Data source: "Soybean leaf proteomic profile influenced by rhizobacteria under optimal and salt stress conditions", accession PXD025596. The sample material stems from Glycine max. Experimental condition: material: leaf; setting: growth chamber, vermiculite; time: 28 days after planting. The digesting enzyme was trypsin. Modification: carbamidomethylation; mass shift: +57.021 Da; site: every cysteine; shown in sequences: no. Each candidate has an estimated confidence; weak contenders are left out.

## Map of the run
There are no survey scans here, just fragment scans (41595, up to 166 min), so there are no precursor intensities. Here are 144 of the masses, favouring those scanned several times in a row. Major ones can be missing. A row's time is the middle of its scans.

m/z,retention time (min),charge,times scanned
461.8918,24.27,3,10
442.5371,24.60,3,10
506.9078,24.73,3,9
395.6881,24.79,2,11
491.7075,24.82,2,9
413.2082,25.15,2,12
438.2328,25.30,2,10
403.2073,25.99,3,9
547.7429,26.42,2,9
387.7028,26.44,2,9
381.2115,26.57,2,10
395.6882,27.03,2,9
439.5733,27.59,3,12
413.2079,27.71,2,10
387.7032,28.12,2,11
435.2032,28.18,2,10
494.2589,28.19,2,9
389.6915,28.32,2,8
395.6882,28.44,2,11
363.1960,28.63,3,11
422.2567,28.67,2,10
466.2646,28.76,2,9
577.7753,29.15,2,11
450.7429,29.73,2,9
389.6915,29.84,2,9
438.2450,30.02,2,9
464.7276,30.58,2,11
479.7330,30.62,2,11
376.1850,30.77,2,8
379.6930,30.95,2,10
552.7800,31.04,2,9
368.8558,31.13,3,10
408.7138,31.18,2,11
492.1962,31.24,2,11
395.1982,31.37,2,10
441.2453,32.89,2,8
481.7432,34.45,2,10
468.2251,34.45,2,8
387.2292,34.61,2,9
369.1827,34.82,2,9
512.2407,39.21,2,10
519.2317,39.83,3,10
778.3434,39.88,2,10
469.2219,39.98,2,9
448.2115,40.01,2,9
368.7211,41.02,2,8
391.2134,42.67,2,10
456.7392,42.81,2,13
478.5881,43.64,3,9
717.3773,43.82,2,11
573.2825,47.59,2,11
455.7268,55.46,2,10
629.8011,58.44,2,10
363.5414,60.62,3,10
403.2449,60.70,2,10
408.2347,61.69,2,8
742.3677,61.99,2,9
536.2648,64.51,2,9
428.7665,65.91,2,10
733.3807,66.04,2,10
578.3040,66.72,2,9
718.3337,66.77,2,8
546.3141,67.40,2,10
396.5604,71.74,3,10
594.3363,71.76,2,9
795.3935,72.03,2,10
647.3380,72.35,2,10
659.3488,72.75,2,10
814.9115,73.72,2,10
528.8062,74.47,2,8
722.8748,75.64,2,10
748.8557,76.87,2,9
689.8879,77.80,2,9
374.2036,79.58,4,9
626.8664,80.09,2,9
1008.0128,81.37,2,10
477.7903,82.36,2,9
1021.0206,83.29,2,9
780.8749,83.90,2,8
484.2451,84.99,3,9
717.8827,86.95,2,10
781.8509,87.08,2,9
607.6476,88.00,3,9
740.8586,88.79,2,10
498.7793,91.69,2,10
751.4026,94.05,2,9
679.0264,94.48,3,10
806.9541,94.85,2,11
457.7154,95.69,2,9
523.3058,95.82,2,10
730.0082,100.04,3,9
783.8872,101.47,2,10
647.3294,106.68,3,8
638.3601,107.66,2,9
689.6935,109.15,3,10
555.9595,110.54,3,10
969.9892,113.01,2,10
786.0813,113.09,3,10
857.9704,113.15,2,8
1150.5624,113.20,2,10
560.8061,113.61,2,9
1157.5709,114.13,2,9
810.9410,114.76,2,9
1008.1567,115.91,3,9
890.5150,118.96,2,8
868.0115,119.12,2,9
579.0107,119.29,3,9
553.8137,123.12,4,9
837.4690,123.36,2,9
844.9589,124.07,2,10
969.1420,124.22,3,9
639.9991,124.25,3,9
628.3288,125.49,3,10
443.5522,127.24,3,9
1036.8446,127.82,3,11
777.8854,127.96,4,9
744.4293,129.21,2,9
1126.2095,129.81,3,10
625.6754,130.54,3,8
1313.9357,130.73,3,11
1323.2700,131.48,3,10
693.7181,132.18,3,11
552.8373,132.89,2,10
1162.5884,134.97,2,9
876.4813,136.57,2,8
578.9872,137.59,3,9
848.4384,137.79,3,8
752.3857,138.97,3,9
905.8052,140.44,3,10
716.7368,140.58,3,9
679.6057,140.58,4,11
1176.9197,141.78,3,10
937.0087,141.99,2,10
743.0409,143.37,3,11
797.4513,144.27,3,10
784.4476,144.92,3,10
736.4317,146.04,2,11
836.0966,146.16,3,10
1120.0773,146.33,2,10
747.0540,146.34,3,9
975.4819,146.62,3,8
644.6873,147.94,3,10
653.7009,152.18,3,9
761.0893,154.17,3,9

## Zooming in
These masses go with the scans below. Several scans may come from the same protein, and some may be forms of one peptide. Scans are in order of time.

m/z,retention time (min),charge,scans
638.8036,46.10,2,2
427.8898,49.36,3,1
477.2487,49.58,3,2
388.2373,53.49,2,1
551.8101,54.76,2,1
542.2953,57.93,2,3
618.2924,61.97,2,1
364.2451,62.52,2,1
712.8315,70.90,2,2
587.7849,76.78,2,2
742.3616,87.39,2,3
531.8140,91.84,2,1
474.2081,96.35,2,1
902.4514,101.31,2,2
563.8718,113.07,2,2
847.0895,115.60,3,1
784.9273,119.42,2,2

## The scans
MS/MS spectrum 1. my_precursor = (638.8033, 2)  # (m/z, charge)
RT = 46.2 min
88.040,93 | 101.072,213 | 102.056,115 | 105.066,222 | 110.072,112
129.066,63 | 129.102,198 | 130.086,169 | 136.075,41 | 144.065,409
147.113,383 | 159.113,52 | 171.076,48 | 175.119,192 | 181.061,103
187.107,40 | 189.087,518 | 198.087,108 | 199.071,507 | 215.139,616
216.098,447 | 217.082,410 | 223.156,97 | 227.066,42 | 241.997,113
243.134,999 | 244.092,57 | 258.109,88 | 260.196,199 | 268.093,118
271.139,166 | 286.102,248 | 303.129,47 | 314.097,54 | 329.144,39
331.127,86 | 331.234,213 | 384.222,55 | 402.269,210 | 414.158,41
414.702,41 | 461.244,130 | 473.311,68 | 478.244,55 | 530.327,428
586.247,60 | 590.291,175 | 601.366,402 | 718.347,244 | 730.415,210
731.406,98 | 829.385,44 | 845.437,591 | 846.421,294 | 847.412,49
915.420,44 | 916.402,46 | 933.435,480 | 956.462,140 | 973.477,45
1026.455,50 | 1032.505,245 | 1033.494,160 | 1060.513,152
Peptide call: DTSQDEAGAAAIK, 99%
From: HP domain-containing protein (LOC100809968, K7LC06)
Explained peaks:
y1: 147.11
y2: 260.20
y3: 331.23
y4: 402.27
y5: 473.31
y6: 530.33
y7: 601.37
y8: 730.42
y9: 845.44
y10: 973.48
y11: 1060.51
b2: 217.08
y1-H2O: 129.10
y1-NH3: 130.09
y9-NH3(2+): 414.70
y10-NH3: 956.46
y10-H2O(2+): 478.24
b2-H2O: 199.07
b3-H2O: 286.10
b4-H2O: 414.16
a1: 88.04
a2: 189.09
int. AG: 129.07
int. SQ-H2O: 198.09
int. SQ: 216.10
int. QD: 244.09
int. EAG: 258.11
int. AGAA: 271.14
int. EAGA: 329.14
int. SQD: 331.13
Imm-Q: 101.07
Imm-E: 102.06
Likely also present: LEVSQQEANTR [z=2] - y1 175.12, b2 243.13, y4 461.24, y5 590.29, y6 718.35, y8 933.44, y9 1032.51

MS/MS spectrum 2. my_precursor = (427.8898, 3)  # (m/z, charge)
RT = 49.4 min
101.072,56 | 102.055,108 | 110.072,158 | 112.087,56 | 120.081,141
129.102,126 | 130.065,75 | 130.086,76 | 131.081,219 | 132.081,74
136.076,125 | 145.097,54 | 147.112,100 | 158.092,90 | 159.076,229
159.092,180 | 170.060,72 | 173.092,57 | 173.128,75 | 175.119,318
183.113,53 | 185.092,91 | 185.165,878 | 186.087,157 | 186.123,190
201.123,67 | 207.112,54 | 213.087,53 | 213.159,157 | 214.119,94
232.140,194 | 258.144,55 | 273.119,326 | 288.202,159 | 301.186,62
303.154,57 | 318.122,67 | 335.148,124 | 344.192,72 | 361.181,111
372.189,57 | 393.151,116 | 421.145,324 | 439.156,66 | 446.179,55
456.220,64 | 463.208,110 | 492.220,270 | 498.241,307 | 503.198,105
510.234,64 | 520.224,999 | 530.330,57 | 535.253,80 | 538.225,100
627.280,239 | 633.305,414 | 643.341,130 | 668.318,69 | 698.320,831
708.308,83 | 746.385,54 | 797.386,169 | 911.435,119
Peptide call: VLSANVAEHEGR, 99%
From: PsbP C-terminal domain-containing protein (LOC100800838, I1KAJ2)
Explained peaks:
y1: 175.12
y2: 232.14
y3: 361.18
y4: 498.24
y5: 627.28
y6: 698.32
y7: 797.39
y8: 911.44
y8(2+): 456.22
y10(2+): 535.25
b2: 213.16
y1-NH3: 158.09
a2: 185.17
int. SAN: 273.12
int. SANV: 372.19
Imm-E: 102.06
Imm-H: 110.07
Imm-R-NH3: 112.09

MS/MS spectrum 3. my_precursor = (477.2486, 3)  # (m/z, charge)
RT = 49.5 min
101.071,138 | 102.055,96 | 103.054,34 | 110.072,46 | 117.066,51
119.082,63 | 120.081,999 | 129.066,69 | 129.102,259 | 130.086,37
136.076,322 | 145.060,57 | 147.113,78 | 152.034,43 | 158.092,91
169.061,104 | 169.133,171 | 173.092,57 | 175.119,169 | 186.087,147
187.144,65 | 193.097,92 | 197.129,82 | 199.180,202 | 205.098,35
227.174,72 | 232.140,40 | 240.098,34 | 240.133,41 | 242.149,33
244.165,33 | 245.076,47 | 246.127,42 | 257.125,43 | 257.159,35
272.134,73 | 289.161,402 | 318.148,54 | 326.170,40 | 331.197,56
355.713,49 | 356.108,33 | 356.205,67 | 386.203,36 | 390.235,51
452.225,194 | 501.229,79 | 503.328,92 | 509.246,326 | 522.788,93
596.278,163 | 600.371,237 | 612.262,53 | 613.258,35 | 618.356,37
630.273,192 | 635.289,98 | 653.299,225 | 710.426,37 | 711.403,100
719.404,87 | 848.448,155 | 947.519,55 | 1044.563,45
Peptide call: GQAEPVETDSLKR, 99%
From: HP domain-containing protein (LOC100809968, K7LC06)
Explained peaks:
y1: 175.12
y4: 503.33
y5: 618.36
y6: 719.40
y7: 848.45
y8: 947.52
y9: 1044.56
y9(2+): 522.79
b2: 186.09
b3: 257.13
b2-NH3: 169.06
b3-NH3: 240.10
a2: 158.09
Imm-Q: 101.07
Imm-E: 102.06
Likely also present: KQEDEFGSGYGGR [z=3] - y2 232.14, b2 257.16, y3 289.16, b3 386.20, y4 452.23, b4 501.23, y5 509.25, y6 596.28, b5 630.27, y7 653.30

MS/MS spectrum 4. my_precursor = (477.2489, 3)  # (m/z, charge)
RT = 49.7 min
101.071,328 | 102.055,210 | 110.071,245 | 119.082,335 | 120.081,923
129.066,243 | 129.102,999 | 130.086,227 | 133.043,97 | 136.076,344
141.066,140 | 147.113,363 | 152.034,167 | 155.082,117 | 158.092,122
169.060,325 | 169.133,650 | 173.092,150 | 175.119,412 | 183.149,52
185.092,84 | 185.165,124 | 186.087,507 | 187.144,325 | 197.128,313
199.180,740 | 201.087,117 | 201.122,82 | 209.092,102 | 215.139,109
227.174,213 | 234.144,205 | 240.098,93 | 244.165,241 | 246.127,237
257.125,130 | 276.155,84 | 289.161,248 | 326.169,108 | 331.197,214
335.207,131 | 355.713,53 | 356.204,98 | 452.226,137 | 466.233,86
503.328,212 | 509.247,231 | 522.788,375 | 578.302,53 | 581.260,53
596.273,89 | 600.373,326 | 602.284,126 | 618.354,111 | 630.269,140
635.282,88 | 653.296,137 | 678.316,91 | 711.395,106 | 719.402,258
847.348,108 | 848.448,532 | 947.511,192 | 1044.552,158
Same precursor as scan 3 and at about the same time. Recurring here: that scan's y1, y4, y5, y6, y7, y8, y9 and y9(2+).
Peptide call: GQAEPVETDSLKR, 99%
From: HP domain-containing protein (LOC100809968, K7LC06)
Explained peaks:
y1: 175.12
y4: 503.33
y5: 618.35
y6: 719.40
y7: 848.45
y8: 947.51
y9: 1044.55
y9(2+): 522.79
b2: 186.09
b3: 257.13
y10-H2O(2+): 578.30
b2-NH3: 169.06
b3-NH3: 240.10
a2: 158.09
int. EPV: 326.17
Imm-Q: 101.07
Imm-E: 102.06
Likely also present: KQEDEFGSGYGGR [z=3] - y3 289.16, y4 452.23, y5 509.25, y6 596.27, b5 630.27, y7 653.30

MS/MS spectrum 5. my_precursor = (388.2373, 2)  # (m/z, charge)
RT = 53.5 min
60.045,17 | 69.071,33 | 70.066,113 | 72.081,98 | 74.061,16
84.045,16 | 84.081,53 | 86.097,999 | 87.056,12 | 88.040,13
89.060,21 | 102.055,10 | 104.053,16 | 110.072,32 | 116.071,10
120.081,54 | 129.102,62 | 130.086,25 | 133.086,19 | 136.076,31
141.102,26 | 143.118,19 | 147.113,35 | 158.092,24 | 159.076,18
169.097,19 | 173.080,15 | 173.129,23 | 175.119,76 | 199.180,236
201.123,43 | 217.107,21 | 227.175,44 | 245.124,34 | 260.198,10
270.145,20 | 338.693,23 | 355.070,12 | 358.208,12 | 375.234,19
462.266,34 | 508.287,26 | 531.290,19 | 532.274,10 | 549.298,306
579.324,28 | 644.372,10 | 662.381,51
Peptide call: ILSSISR, 50%; else ILSSLSR, 50%
Mass alone cannot separate the I and L versions.
From: inorganic diphosphatase (C6SY00)
Explained peaks, assuming the first:
y1: 175.12
y3: 375.23
y4: 462.27
y5: 549.30
y6: 662.38
b2: 227.18
y1-NH3: 158.09
y2-NH3: 245.12
y3-NH3: 358.21
y5-H2O: 531.29
y5-NH3: 532.27
y6-H2O: 644.37
a2: 199.18
int. LS-CO: 173.13
int. LS: 201.12
Imm-S: 60.05
Imm-L/I: 86.10

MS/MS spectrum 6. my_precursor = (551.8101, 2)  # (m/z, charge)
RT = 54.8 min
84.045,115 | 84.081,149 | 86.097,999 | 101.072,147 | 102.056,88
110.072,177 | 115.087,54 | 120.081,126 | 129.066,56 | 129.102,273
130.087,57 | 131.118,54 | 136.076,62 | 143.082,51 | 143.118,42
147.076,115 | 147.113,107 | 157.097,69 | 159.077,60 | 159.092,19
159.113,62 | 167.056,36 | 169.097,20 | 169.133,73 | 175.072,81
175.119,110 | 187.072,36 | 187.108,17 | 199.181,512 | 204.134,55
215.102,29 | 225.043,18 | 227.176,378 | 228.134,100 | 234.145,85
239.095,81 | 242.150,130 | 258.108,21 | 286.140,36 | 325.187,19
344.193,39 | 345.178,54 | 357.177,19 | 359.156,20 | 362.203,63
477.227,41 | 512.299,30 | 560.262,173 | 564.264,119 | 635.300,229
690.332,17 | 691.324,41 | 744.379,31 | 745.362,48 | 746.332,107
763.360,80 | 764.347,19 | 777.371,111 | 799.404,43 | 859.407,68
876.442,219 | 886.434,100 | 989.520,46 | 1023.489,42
Peptide call: ILLQASDQSK, 99%
From: HP domain-containing protein (LOC100809968, K7LC06)
Explained peaks:
y1: 147.11
y2: 234.15
y3: 362.20
y4: 477.23
y5: 564.26
y6: 635.30
y7: 763.36
y8: 876.44
y9: 989.52
b2: 227.18
y1-H2O: 129.10
y1-NH3: 130.09
y3-H2O: 344.19
y3-NH3: 345.18
y7-NH3: 746.33
y8-NH3: 859.41
a2: 199.18
int. AS: 159.08
Imm-Q-NH3: 84.05
Imm-K-NH3: 84.08
Imm-L/I: 86.10
Imm-Q: 101.07
Likely also present: AAVDAIPQCR [z=2] - b2 143.08, y1 175.12, b3 242.15, b4 357.18, y4 560.26, y6 744.38

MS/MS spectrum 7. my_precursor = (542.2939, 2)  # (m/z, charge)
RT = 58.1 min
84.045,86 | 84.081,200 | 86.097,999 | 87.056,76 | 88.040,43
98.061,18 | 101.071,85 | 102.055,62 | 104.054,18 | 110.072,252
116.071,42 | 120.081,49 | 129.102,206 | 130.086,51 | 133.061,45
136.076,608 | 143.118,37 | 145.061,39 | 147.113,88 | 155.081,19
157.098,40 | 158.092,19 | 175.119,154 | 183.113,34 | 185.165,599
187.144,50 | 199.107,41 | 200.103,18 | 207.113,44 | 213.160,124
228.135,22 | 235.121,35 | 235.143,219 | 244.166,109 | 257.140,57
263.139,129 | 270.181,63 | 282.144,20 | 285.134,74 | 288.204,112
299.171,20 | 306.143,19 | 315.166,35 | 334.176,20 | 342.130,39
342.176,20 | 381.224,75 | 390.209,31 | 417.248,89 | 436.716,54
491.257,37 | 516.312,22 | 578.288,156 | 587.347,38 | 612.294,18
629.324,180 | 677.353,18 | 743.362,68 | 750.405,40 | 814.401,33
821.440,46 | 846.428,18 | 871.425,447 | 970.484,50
Peptide call: IVGANPDELR, 50%; else IVGANPDEIR, 50%
Mass alone cannot separate the I and L versions.
From: Thioredoxin domain-containing protein (LOC121172935, K7LIC7)
Explained peaks, assuming the first:
y1: 175.12
y2: 288.20
y3: 417.25
y5: 629.32
y5(2+): 315.17
y6: 743.36
y7: 814.40
y8: 871.43
y9: 970.48
b2: 213.16
b3: 270.18
y1-NH3: 158.09
y5-NH3: 612.29
a2: 185.17
int. VG-CO: 129.10
int. VG: 157.10
int. VGA: 228.14
int. PDE: 342.13
int. VGAN: 342.18
Imm-E-H2O: 84.05
Imm-L/I: 86.10
Imm-N: 87.06
Imm-D: 88.04
Imm-E: 102.06

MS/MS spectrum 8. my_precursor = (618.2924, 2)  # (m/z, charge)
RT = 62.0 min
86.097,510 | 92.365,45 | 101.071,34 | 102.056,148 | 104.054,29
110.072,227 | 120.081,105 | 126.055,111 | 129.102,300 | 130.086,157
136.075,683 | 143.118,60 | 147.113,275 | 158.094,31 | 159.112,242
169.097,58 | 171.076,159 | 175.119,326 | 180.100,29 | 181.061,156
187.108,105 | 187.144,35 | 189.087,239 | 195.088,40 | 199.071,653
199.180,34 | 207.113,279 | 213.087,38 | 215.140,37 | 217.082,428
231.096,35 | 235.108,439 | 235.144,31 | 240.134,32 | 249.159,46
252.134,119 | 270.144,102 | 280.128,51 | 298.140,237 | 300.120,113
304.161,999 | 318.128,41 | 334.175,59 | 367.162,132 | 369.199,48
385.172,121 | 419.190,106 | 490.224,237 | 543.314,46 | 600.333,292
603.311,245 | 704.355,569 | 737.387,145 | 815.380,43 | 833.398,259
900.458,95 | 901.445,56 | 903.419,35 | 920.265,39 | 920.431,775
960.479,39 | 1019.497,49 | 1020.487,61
Peptide call: ESVSETLADER, 99%
From: Glutathione S-transferase (LOC548030, Q9FQE2)
Explained peaks:
y1: 175.12
y2: 304.16
y3: 419.19
y4: 490.22
y5: 603.31
y6: 704.36
y7: 833.40
y8: 920.43
y9: 1019.50
b2: 217.08
y1-NH3: 158.09
y7-H2O: 815.38
b2-H2O: 199.07
b3-H2O: 298.14
b4-H2O: 385.17
a1: 102.06
a2: 189.09
int. SV-CO: 159.11
int. SV-H2O: 169.10
int. SV: 187.11
int. TL-CO: 187.14
int. ET-H2O: 213.09
int. TL: 215.14
int. ET: 231.10
int. SET-H2O: 300.12
int. SET: 318.13
Imm-L/I: 86.10

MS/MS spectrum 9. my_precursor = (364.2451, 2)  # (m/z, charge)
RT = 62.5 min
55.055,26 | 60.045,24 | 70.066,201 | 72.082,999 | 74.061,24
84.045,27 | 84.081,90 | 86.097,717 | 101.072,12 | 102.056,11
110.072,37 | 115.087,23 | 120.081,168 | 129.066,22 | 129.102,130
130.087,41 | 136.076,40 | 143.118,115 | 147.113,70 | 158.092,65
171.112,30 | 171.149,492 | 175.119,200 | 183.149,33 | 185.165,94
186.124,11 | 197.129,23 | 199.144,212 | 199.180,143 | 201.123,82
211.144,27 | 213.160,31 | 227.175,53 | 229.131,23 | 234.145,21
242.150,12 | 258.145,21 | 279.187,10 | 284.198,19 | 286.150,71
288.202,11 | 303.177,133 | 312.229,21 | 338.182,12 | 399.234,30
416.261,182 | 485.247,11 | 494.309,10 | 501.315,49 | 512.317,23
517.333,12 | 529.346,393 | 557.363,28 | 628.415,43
Peptide call: VVLLGAR, 98%
From: Glutathione S-transferase (LOC548030, Q9FQE2)
Explained peaks:
y1: 175.12
y3: 303.18
y4: 416.26
y5: 529.35
y6: 628.42
b2: 199.14
b3: 312.23
y1-NH3: 158.09
y2-NH3: 229.13
y3-NH3: 286.15
y4-NH3: 399.23
y5-NH3: 512.32
a2: 171.15
int. GA-CO: 101.07
int. GA: 129.07
int. LG-CO: 143.12
int. LG: 171.11
int. VL-CO: 185.17
int. LL-CO: 199.18
int. VL: 213.16
int. LL: 227.18
int. LGA: 242.15
int. LLG: 284.20
Imm-V: 72.08
Imm-L/I: 86.10

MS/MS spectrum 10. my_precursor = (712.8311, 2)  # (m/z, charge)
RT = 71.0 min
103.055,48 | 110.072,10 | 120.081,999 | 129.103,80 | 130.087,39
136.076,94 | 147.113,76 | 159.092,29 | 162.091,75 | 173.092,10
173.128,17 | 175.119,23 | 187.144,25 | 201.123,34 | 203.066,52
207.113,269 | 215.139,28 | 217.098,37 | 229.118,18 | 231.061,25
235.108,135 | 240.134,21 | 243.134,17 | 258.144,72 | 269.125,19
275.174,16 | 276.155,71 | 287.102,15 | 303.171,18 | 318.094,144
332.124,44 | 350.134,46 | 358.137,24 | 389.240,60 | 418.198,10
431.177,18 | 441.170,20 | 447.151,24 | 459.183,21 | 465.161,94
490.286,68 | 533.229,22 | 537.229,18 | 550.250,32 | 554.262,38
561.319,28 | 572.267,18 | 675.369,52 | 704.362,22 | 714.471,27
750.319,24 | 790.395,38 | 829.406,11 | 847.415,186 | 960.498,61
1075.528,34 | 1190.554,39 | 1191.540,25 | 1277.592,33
Peptide call: FSDDLGDNATIEK, 99%
From: PsbP C-terminal domain-containing protein (LOC100800838, I1KAJ2)
Explained peaks:
y1: 147.11
y2: 276.16
y3: 389.24
y4: 490.29
y5: 561.32
y6: 675.37
y7: 790.40
y8: 847.42
y9: 960.50
y10: 1075.53
y11: 1190.55
y12: 1277.59
b2: 235.11
b3: 350.13
b4: 465.16
y1-H2O: 129.10
y1-NH3: 130.09
y2-H2O: 258.14
y8-H2O: 829.41
b2-H2O: 217.10
b3-H2O: 332.12
b4-H2O: 447.15
a2: 207.11
int. AT: 173.09
int. TI-CO: 187.14
int. DL-CO: 201.12
int. SD: 203.07
int. TI: 215.14
int. DL: 229.12
int. DD: 231.06
int. IE: 243.13
int. SDD: 318.09
int. GDNA: 358.14
int. SDDL: 431.18
Imm-F: 120.08

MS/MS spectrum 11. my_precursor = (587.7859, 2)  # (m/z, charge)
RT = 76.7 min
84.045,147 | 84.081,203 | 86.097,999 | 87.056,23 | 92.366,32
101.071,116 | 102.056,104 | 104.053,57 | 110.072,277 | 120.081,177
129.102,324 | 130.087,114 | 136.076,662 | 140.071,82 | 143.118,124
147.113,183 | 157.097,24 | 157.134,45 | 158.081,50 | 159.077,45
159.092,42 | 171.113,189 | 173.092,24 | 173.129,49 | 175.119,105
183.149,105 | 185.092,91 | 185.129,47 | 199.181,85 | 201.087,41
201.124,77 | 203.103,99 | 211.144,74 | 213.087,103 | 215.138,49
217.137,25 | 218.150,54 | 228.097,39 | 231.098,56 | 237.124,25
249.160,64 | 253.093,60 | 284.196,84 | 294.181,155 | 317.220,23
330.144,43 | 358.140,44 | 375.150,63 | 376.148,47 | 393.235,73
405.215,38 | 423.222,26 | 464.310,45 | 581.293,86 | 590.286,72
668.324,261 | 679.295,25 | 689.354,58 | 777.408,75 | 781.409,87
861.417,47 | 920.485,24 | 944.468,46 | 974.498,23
Peptide call: ETYLSSAEFK, 99%
From: HP domain-containing protein (LOC100809968, K7LC06)
Explained peaks:
y1: 147.11
y2: 294.18
y3: 423.22
y5: 581.29
y6: 668.32
y7: 781.41
y8: 944.47
b2: 231.10
y1-H2O: 129.10
y1-NH3: 130.09
y3-H2O: 405.22
b2-H2O: 213.09
b3-H2O: 376.15
a1: 102.06
a2: 203.10
int. SA: 159.08
int. AE-CO: 173.09
int. LS-CO: 173.13
int. AE: 201.09
int. LS: 201.12
int. SSAE: 375.15
Imm-E-H2O: 84.05
Imm-K-NH3: 84.08
Imm-L/I: 86.10
Imm-F: 120.08
Imm-Y: 136.08

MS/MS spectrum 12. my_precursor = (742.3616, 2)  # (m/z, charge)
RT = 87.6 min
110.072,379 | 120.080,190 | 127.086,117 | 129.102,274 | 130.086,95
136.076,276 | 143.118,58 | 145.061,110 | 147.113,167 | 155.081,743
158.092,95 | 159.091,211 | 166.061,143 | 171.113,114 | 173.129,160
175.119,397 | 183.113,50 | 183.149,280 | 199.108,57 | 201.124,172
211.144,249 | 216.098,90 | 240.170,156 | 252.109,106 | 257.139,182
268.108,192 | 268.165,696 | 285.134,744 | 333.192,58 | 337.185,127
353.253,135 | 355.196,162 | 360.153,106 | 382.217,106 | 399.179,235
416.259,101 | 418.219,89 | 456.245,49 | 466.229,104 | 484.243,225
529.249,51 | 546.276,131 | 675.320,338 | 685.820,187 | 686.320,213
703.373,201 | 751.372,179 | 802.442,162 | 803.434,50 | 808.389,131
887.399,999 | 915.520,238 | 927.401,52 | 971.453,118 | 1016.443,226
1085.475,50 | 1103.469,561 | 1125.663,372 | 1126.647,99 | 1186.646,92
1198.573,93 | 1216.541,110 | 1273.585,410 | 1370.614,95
Peptide call: IPGLSEPDEQGWR, 99%
From: PsbP C-terminal domain-containing protein (LOC100800838, I1KAJ2)
Explained peaks:
y1: 175.12
y3: 418.22
y4: 546.28
y5: 675.32
y7: 887.40
y8: 1016.44
y9: 1103.47
y11: 1273.59
y12(2+): 685.82
b2: 211.14
b3: 268.17
y1-NH3: 158.09
y4-NH3: 529.25
a2: 183.15
a3: 240.17
int. PG-CO: 127.09
int. GL-CO: 143.12
int. PG: 155.08
int. GL: 171.11
int. LS-CO: 173.13
int. LS-H2O: 183.11
int. LS: 201.12
int. PGLS: 355.20
int. PGLSE: 484.24
Imm-W: 159.09
y12(2+) 13C: 686.32

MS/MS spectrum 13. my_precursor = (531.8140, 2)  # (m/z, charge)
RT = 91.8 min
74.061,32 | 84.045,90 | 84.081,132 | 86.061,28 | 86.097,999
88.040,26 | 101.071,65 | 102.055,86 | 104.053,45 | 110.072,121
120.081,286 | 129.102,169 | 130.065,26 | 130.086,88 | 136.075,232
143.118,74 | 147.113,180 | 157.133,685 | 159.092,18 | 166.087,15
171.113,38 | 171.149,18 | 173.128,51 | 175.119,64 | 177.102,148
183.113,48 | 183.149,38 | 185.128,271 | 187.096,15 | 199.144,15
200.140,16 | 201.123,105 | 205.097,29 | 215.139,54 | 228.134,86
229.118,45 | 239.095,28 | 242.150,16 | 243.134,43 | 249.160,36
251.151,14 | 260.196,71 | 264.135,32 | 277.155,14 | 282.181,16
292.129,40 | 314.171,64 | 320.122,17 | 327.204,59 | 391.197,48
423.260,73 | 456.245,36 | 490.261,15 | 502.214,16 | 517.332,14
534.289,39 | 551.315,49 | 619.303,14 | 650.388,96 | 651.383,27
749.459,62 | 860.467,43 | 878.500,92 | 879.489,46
Peptide call: ALEVVQYIK, 99%
From: HP domain-containing protein (LOC100809968, K7LC06)
Explained peaks:
y1: 147.11
y2: 260.20
y3: 423.26
y4: 551.32
y5: 650.39
y6: 749.46
y7: 878.50
b2: 185.13
b3: 314.17
y1-H2O: 129.10
y1-NH3: 130.09
y4-NH3: 534.29
a2: 157.13
int. VV-CO: 171.15
int. VV: 199.14
int. VQ-CO: 200.14
int. EV-CO: 201.12
int. LE-CO: 215.14
int. VQ: 228.13
int. EV: 229.12
int. LE: 243.13
int. YI-CO: 249.16
int. QY-CO: 264.14
int. YI: 277.16
int. QY: 292.13
int. VVQ: 327.20
int. VQY: 391.20
int. EVVQ: 456.25
Imm-E-H2O: 84.05
Imm-K-NH3: 84.08
Imm-L/I: 86.10
Imm-Q: 101.07
Imm-E: 102.06
Imm-Y: 136.08

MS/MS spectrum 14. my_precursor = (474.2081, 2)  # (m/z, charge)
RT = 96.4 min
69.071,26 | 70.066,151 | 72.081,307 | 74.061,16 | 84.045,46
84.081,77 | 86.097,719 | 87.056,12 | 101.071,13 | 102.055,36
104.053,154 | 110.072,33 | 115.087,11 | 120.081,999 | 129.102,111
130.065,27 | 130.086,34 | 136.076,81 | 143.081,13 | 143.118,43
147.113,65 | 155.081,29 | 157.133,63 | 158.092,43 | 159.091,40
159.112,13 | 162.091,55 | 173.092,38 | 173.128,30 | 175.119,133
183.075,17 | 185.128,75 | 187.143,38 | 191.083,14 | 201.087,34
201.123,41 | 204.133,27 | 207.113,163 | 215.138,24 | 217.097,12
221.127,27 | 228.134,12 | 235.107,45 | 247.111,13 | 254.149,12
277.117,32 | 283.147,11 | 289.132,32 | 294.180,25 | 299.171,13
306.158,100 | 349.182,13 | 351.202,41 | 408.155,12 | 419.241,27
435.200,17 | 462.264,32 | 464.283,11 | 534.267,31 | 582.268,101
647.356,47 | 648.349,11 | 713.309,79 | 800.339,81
Peptide call: FSMFEMR, 99%
From: Glutathione S-transferase (LOC548030, Q9FQE2)
Explained peaks:
y1: 175.12
y2: 306.16
y3: 435.20
y4: 582.27
y5: 713.31
y6: 800.34
b2: 235.11
y1-NH3: 158.09
y2-NH3: 289.13
b2-H2O: 217.10
a2: 207.11
int. FE: 277.12
int. MFE: 408.16
Imm-E-H2O: 84.05
Imm-E: 102.06
Imm-M: 104.05
Imm-F: 120.08

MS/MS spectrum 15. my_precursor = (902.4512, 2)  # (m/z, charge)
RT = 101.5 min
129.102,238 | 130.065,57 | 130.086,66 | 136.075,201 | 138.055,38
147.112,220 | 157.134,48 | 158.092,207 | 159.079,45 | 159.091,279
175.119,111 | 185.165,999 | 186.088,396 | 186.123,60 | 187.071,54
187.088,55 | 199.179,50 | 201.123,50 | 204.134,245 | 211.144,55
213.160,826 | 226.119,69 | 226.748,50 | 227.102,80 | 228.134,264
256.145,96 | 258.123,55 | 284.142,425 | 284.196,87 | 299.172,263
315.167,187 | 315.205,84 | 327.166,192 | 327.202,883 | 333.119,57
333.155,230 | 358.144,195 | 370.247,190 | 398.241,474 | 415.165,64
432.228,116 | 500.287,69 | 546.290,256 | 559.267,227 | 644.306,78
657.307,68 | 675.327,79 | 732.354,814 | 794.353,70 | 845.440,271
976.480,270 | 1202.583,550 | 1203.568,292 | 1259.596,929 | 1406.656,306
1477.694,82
Peptide call: VINAFGPEMIGENVEGK, 99%
From: PsbP C-terminal domain-containing protein (LOC100800838, I1KAJ2)
Explained peaks:
y1: 147.11
y2: 204.13
y5: 546.29
y6: 675.33
y7: 732.35
y8: 845.44
y9: 976.48
y11: 1202.58
y12: 1259.60
y13: 1406.66
y14: 1477.69
b2: 213.16
b3: 327.20
b4: 398.24
y1-H2O: 129.10
y1-NH3: 130.09
y2-H2O: 186.12
y3-H2O: 315.17
a2: 185.17
a4: 370.25
int. NA-CO: 158.09
int. NA: 186.09
int. GE: 187.07
int. PE: 227.10
int. IN: 228.13
int. INA: 299.17
int. NAF: 333.16
int. PEM: 358.14
int. GPEM: 415.17

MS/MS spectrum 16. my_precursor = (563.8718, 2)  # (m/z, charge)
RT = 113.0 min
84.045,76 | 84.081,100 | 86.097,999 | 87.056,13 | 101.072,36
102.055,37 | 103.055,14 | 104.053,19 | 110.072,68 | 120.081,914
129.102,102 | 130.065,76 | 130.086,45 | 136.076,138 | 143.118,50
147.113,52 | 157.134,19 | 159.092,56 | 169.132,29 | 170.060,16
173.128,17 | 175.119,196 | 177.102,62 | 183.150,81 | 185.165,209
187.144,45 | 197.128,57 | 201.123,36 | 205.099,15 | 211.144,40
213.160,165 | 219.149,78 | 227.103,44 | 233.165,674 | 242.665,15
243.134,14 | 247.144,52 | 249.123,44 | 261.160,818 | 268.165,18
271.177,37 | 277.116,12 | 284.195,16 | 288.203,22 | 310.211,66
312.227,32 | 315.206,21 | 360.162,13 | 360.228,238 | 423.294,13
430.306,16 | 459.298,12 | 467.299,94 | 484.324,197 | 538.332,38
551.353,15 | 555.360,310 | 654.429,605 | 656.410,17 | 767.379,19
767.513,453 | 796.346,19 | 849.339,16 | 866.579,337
Peptide call: LFVIVAPVLR, 99%
From: PsbP C-terminal domain-containing protein (LOC100800838, I1KAJ2)
Explained peaks:
y1: 175.12
y2: 288.20
y4: 484.32
y5: 555.36
y6: 654.43
y7: 767.51
y8: 866.58
b2: 261.16
b3: 360.23
y2-NH3: 271.18
y4-NH3: 467.30
y5-NH3: 538.33
a2: 233.17
int. PV-CO: 169.13
int. VI-CO: 185.17
int. PV: 197.13
int. VI: 213.16
int. FV-CO: 219.15
int. FV: 247.14
int. VAP: 268.17
int. IVA: 284.20
int. PVL: 310.21
int. VIV: 312.23
int. FVIV: 459.30
Imm-L/I: 86.10
Imm-F: 120.08

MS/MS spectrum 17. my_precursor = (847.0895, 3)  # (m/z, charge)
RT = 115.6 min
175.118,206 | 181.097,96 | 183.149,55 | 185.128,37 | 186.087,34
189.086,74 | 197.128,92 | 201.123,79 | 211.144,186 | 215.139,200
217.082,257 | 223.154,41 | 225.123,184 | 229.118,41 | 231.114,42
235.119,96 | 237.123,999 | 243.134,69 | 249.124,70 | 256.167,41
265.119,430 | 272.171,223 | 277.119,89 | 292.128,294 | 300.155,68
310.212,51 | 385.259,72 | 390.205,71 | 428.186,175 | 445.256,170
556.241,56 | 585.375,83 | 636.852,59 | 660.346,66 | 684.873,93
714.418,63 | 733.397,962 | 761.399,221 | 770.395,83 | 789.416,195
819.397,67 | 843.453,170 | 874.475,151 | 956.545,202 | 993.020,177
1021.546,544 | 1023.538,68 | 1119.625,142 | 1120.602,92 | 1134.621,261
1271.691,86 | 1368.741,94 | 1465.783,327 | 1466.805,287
Peptide call: TYYQFELEPPHIFITATAAGNR, 99%
From: PsbP C-terminal domain-containing protein (LOC100800838, I1KAJ2)
Explained peaks:
y1: 175.12
y7: 660.35
y8: 761.40
y9: 874.48
y10: 1021.55
y11: 1134.62
y12: 1271.69
y13: 1368.74
y13(2+): 684.87
y14: 1465.78
y14(2+): 733.40
b2: 265.12
b3: 428.19
b4: 556.24
y15-NH3(2+): 789.42
a2: 237.12
int. IT-H2O: 197.13
int. IT: 215.14
int. EL-H2O: 225.12
int. PH: 235.12
int. EL: 243.13
int. FE-CO: 249.12
int. FE: 277.12
int. YQ: 292.13
int. FEL: 390.21
int. PPHI: 445.26

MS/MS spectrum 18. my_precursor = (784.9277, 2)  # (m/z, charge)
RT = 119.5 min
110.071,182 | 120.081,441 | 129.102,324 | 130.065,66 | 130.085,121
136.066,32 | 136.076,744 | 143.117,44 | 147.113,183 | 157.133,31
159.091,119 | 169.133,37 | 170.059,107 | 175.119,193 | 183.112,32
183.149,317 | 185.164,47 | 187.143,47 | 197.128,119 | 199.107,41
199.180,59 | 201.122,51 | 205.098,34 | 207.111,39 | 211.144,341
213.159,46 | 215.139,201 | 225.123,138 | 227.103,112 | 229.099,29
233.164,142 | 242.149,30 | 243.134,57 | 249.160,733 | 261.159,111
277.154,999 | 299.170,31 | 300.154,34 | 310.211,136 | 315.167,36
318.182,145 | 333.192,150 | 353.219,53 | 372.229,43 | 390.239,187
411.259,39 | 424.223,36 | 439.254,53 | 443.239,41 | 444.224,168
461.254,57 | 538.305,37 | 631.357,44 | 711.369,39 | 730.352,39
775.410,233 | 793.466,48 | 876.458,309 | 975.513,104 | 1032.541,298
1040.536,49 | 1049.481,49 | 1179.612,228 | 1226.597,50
Peptide call: LYLFGVTGSGLQWK, 99%
From: PsbP C-terminal domain-containing protein (LOC100800838, I1KAJ2)
Explained peaks:
y1: 147.11
y2: 333.19
y3: 461.25
y5: 631.36
y7: 775.41
y8: 876.46
y9: 975.51
y10: 1032.54
y11: 1179.61
b2: 277.15
b3: 390.24
y1-H2O: 129.10
y1-NH3: 130.09
y3-H2O: 443.24
y3-NH3: 444.22
b3-H2O: 372.23
a2: 249.16
int. VT-H2O: 183.11
int. VT: 201.12
int. FG: 205.10
int. LF-CO: 233.16
int. LQ: 242.15
int. LF: 261.16
int. GLQ: 299.17
int. GVTG: 315.17
int. LFG: 318.18
int. YLF: 424.22
Imm-F: 120.08
Imm-Y: 136.08
Imm-W: 159.09

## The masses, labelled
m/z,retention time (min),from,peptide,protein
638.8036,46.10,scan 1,DTSQDEAGAAAIK,HP domain-containing protein (K7LC06)
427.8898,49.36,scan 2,VLSANVAEHEGR,PsbP C-terminal domain-containing protein (I1KAJ2)
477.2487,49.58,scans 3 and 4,GQAEPVETDSLKR,HP domain-containing protein (K7LC06)
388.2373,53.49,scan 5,ILSSISR (I or L uncertain),inorganic diphosphatase (C6SY00)
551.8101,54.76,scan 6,ILLQASDQSK,HP domain-containing protein (K7LC06)
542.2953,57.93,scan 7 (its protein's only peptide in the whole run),IVGANPDELR (I or L uncertain),Thioredoxin domain-containing protein (K7LIC7) (rests on one peptide)
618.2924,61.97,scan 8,ESVSETLADER,Glutathione S-transferase (Q9FQE2)
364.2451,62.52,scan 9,VVLLGAR,Glutathione S-transferase (Q9FQE2)
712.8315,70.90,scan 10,FSDDLGDNATIEK,PsbP C-terminal domain-containing protein (I1KAJ2)
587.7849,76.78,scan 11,ETYLSSAEFK,HP domain-containing protein (K7LC06)
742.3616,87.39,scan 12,IPGLSEPDEQGWR,PsbP C-terminal domain-containing protein (I1KAJ2)
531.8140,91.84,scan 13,ALEVVQYIK,HP domain-containing protein (K7LC06)
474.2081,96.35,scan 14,FSMFEMR,Glutathione S-transferase (Q9FQE2)
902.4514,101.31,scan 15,VINAFGPEMIGENVEGK,PsbP C-terminal domain-containing protein (I1KAJ2)
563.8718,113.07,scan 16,LFVIVAPVLR,PsbP C-terminal domain-containing protein (I1KAJ2)
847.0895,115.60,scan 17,TYYQFELEPPHIFITATAAGNR,PsbP C-terminal domain-containing protein (I1KAJ2)
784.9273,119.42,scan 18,LYLFGVTGSGLQWK,PsbP C-terminal domain-containing protein (I1KAJ2)

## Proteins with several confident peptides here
- Scans 1, 3, 4, 6, 11 and 13: 5 peptides of HP domain-containing protein (LOC100809968, K7LC06). These scans cover residues 72-84, 192-200, 262-274, 405-414 and 926-935 of its 963 residues.
- Scans 2, 10, 12, 15, 16, 17 and 18: 7 peptides of PsbP C-terminal domain-containing protein (LOC100800838, I1KAJ2). These scans cover residues 93-105, 162-184 and 191-255 of its 271 residues.
- Scans 8, 9 and 14: 3 peptides of Glutathione S-transferase (LOC548030, Q9FQE2). These scans cover residues 7-20 and 195-205 of its 221 residues.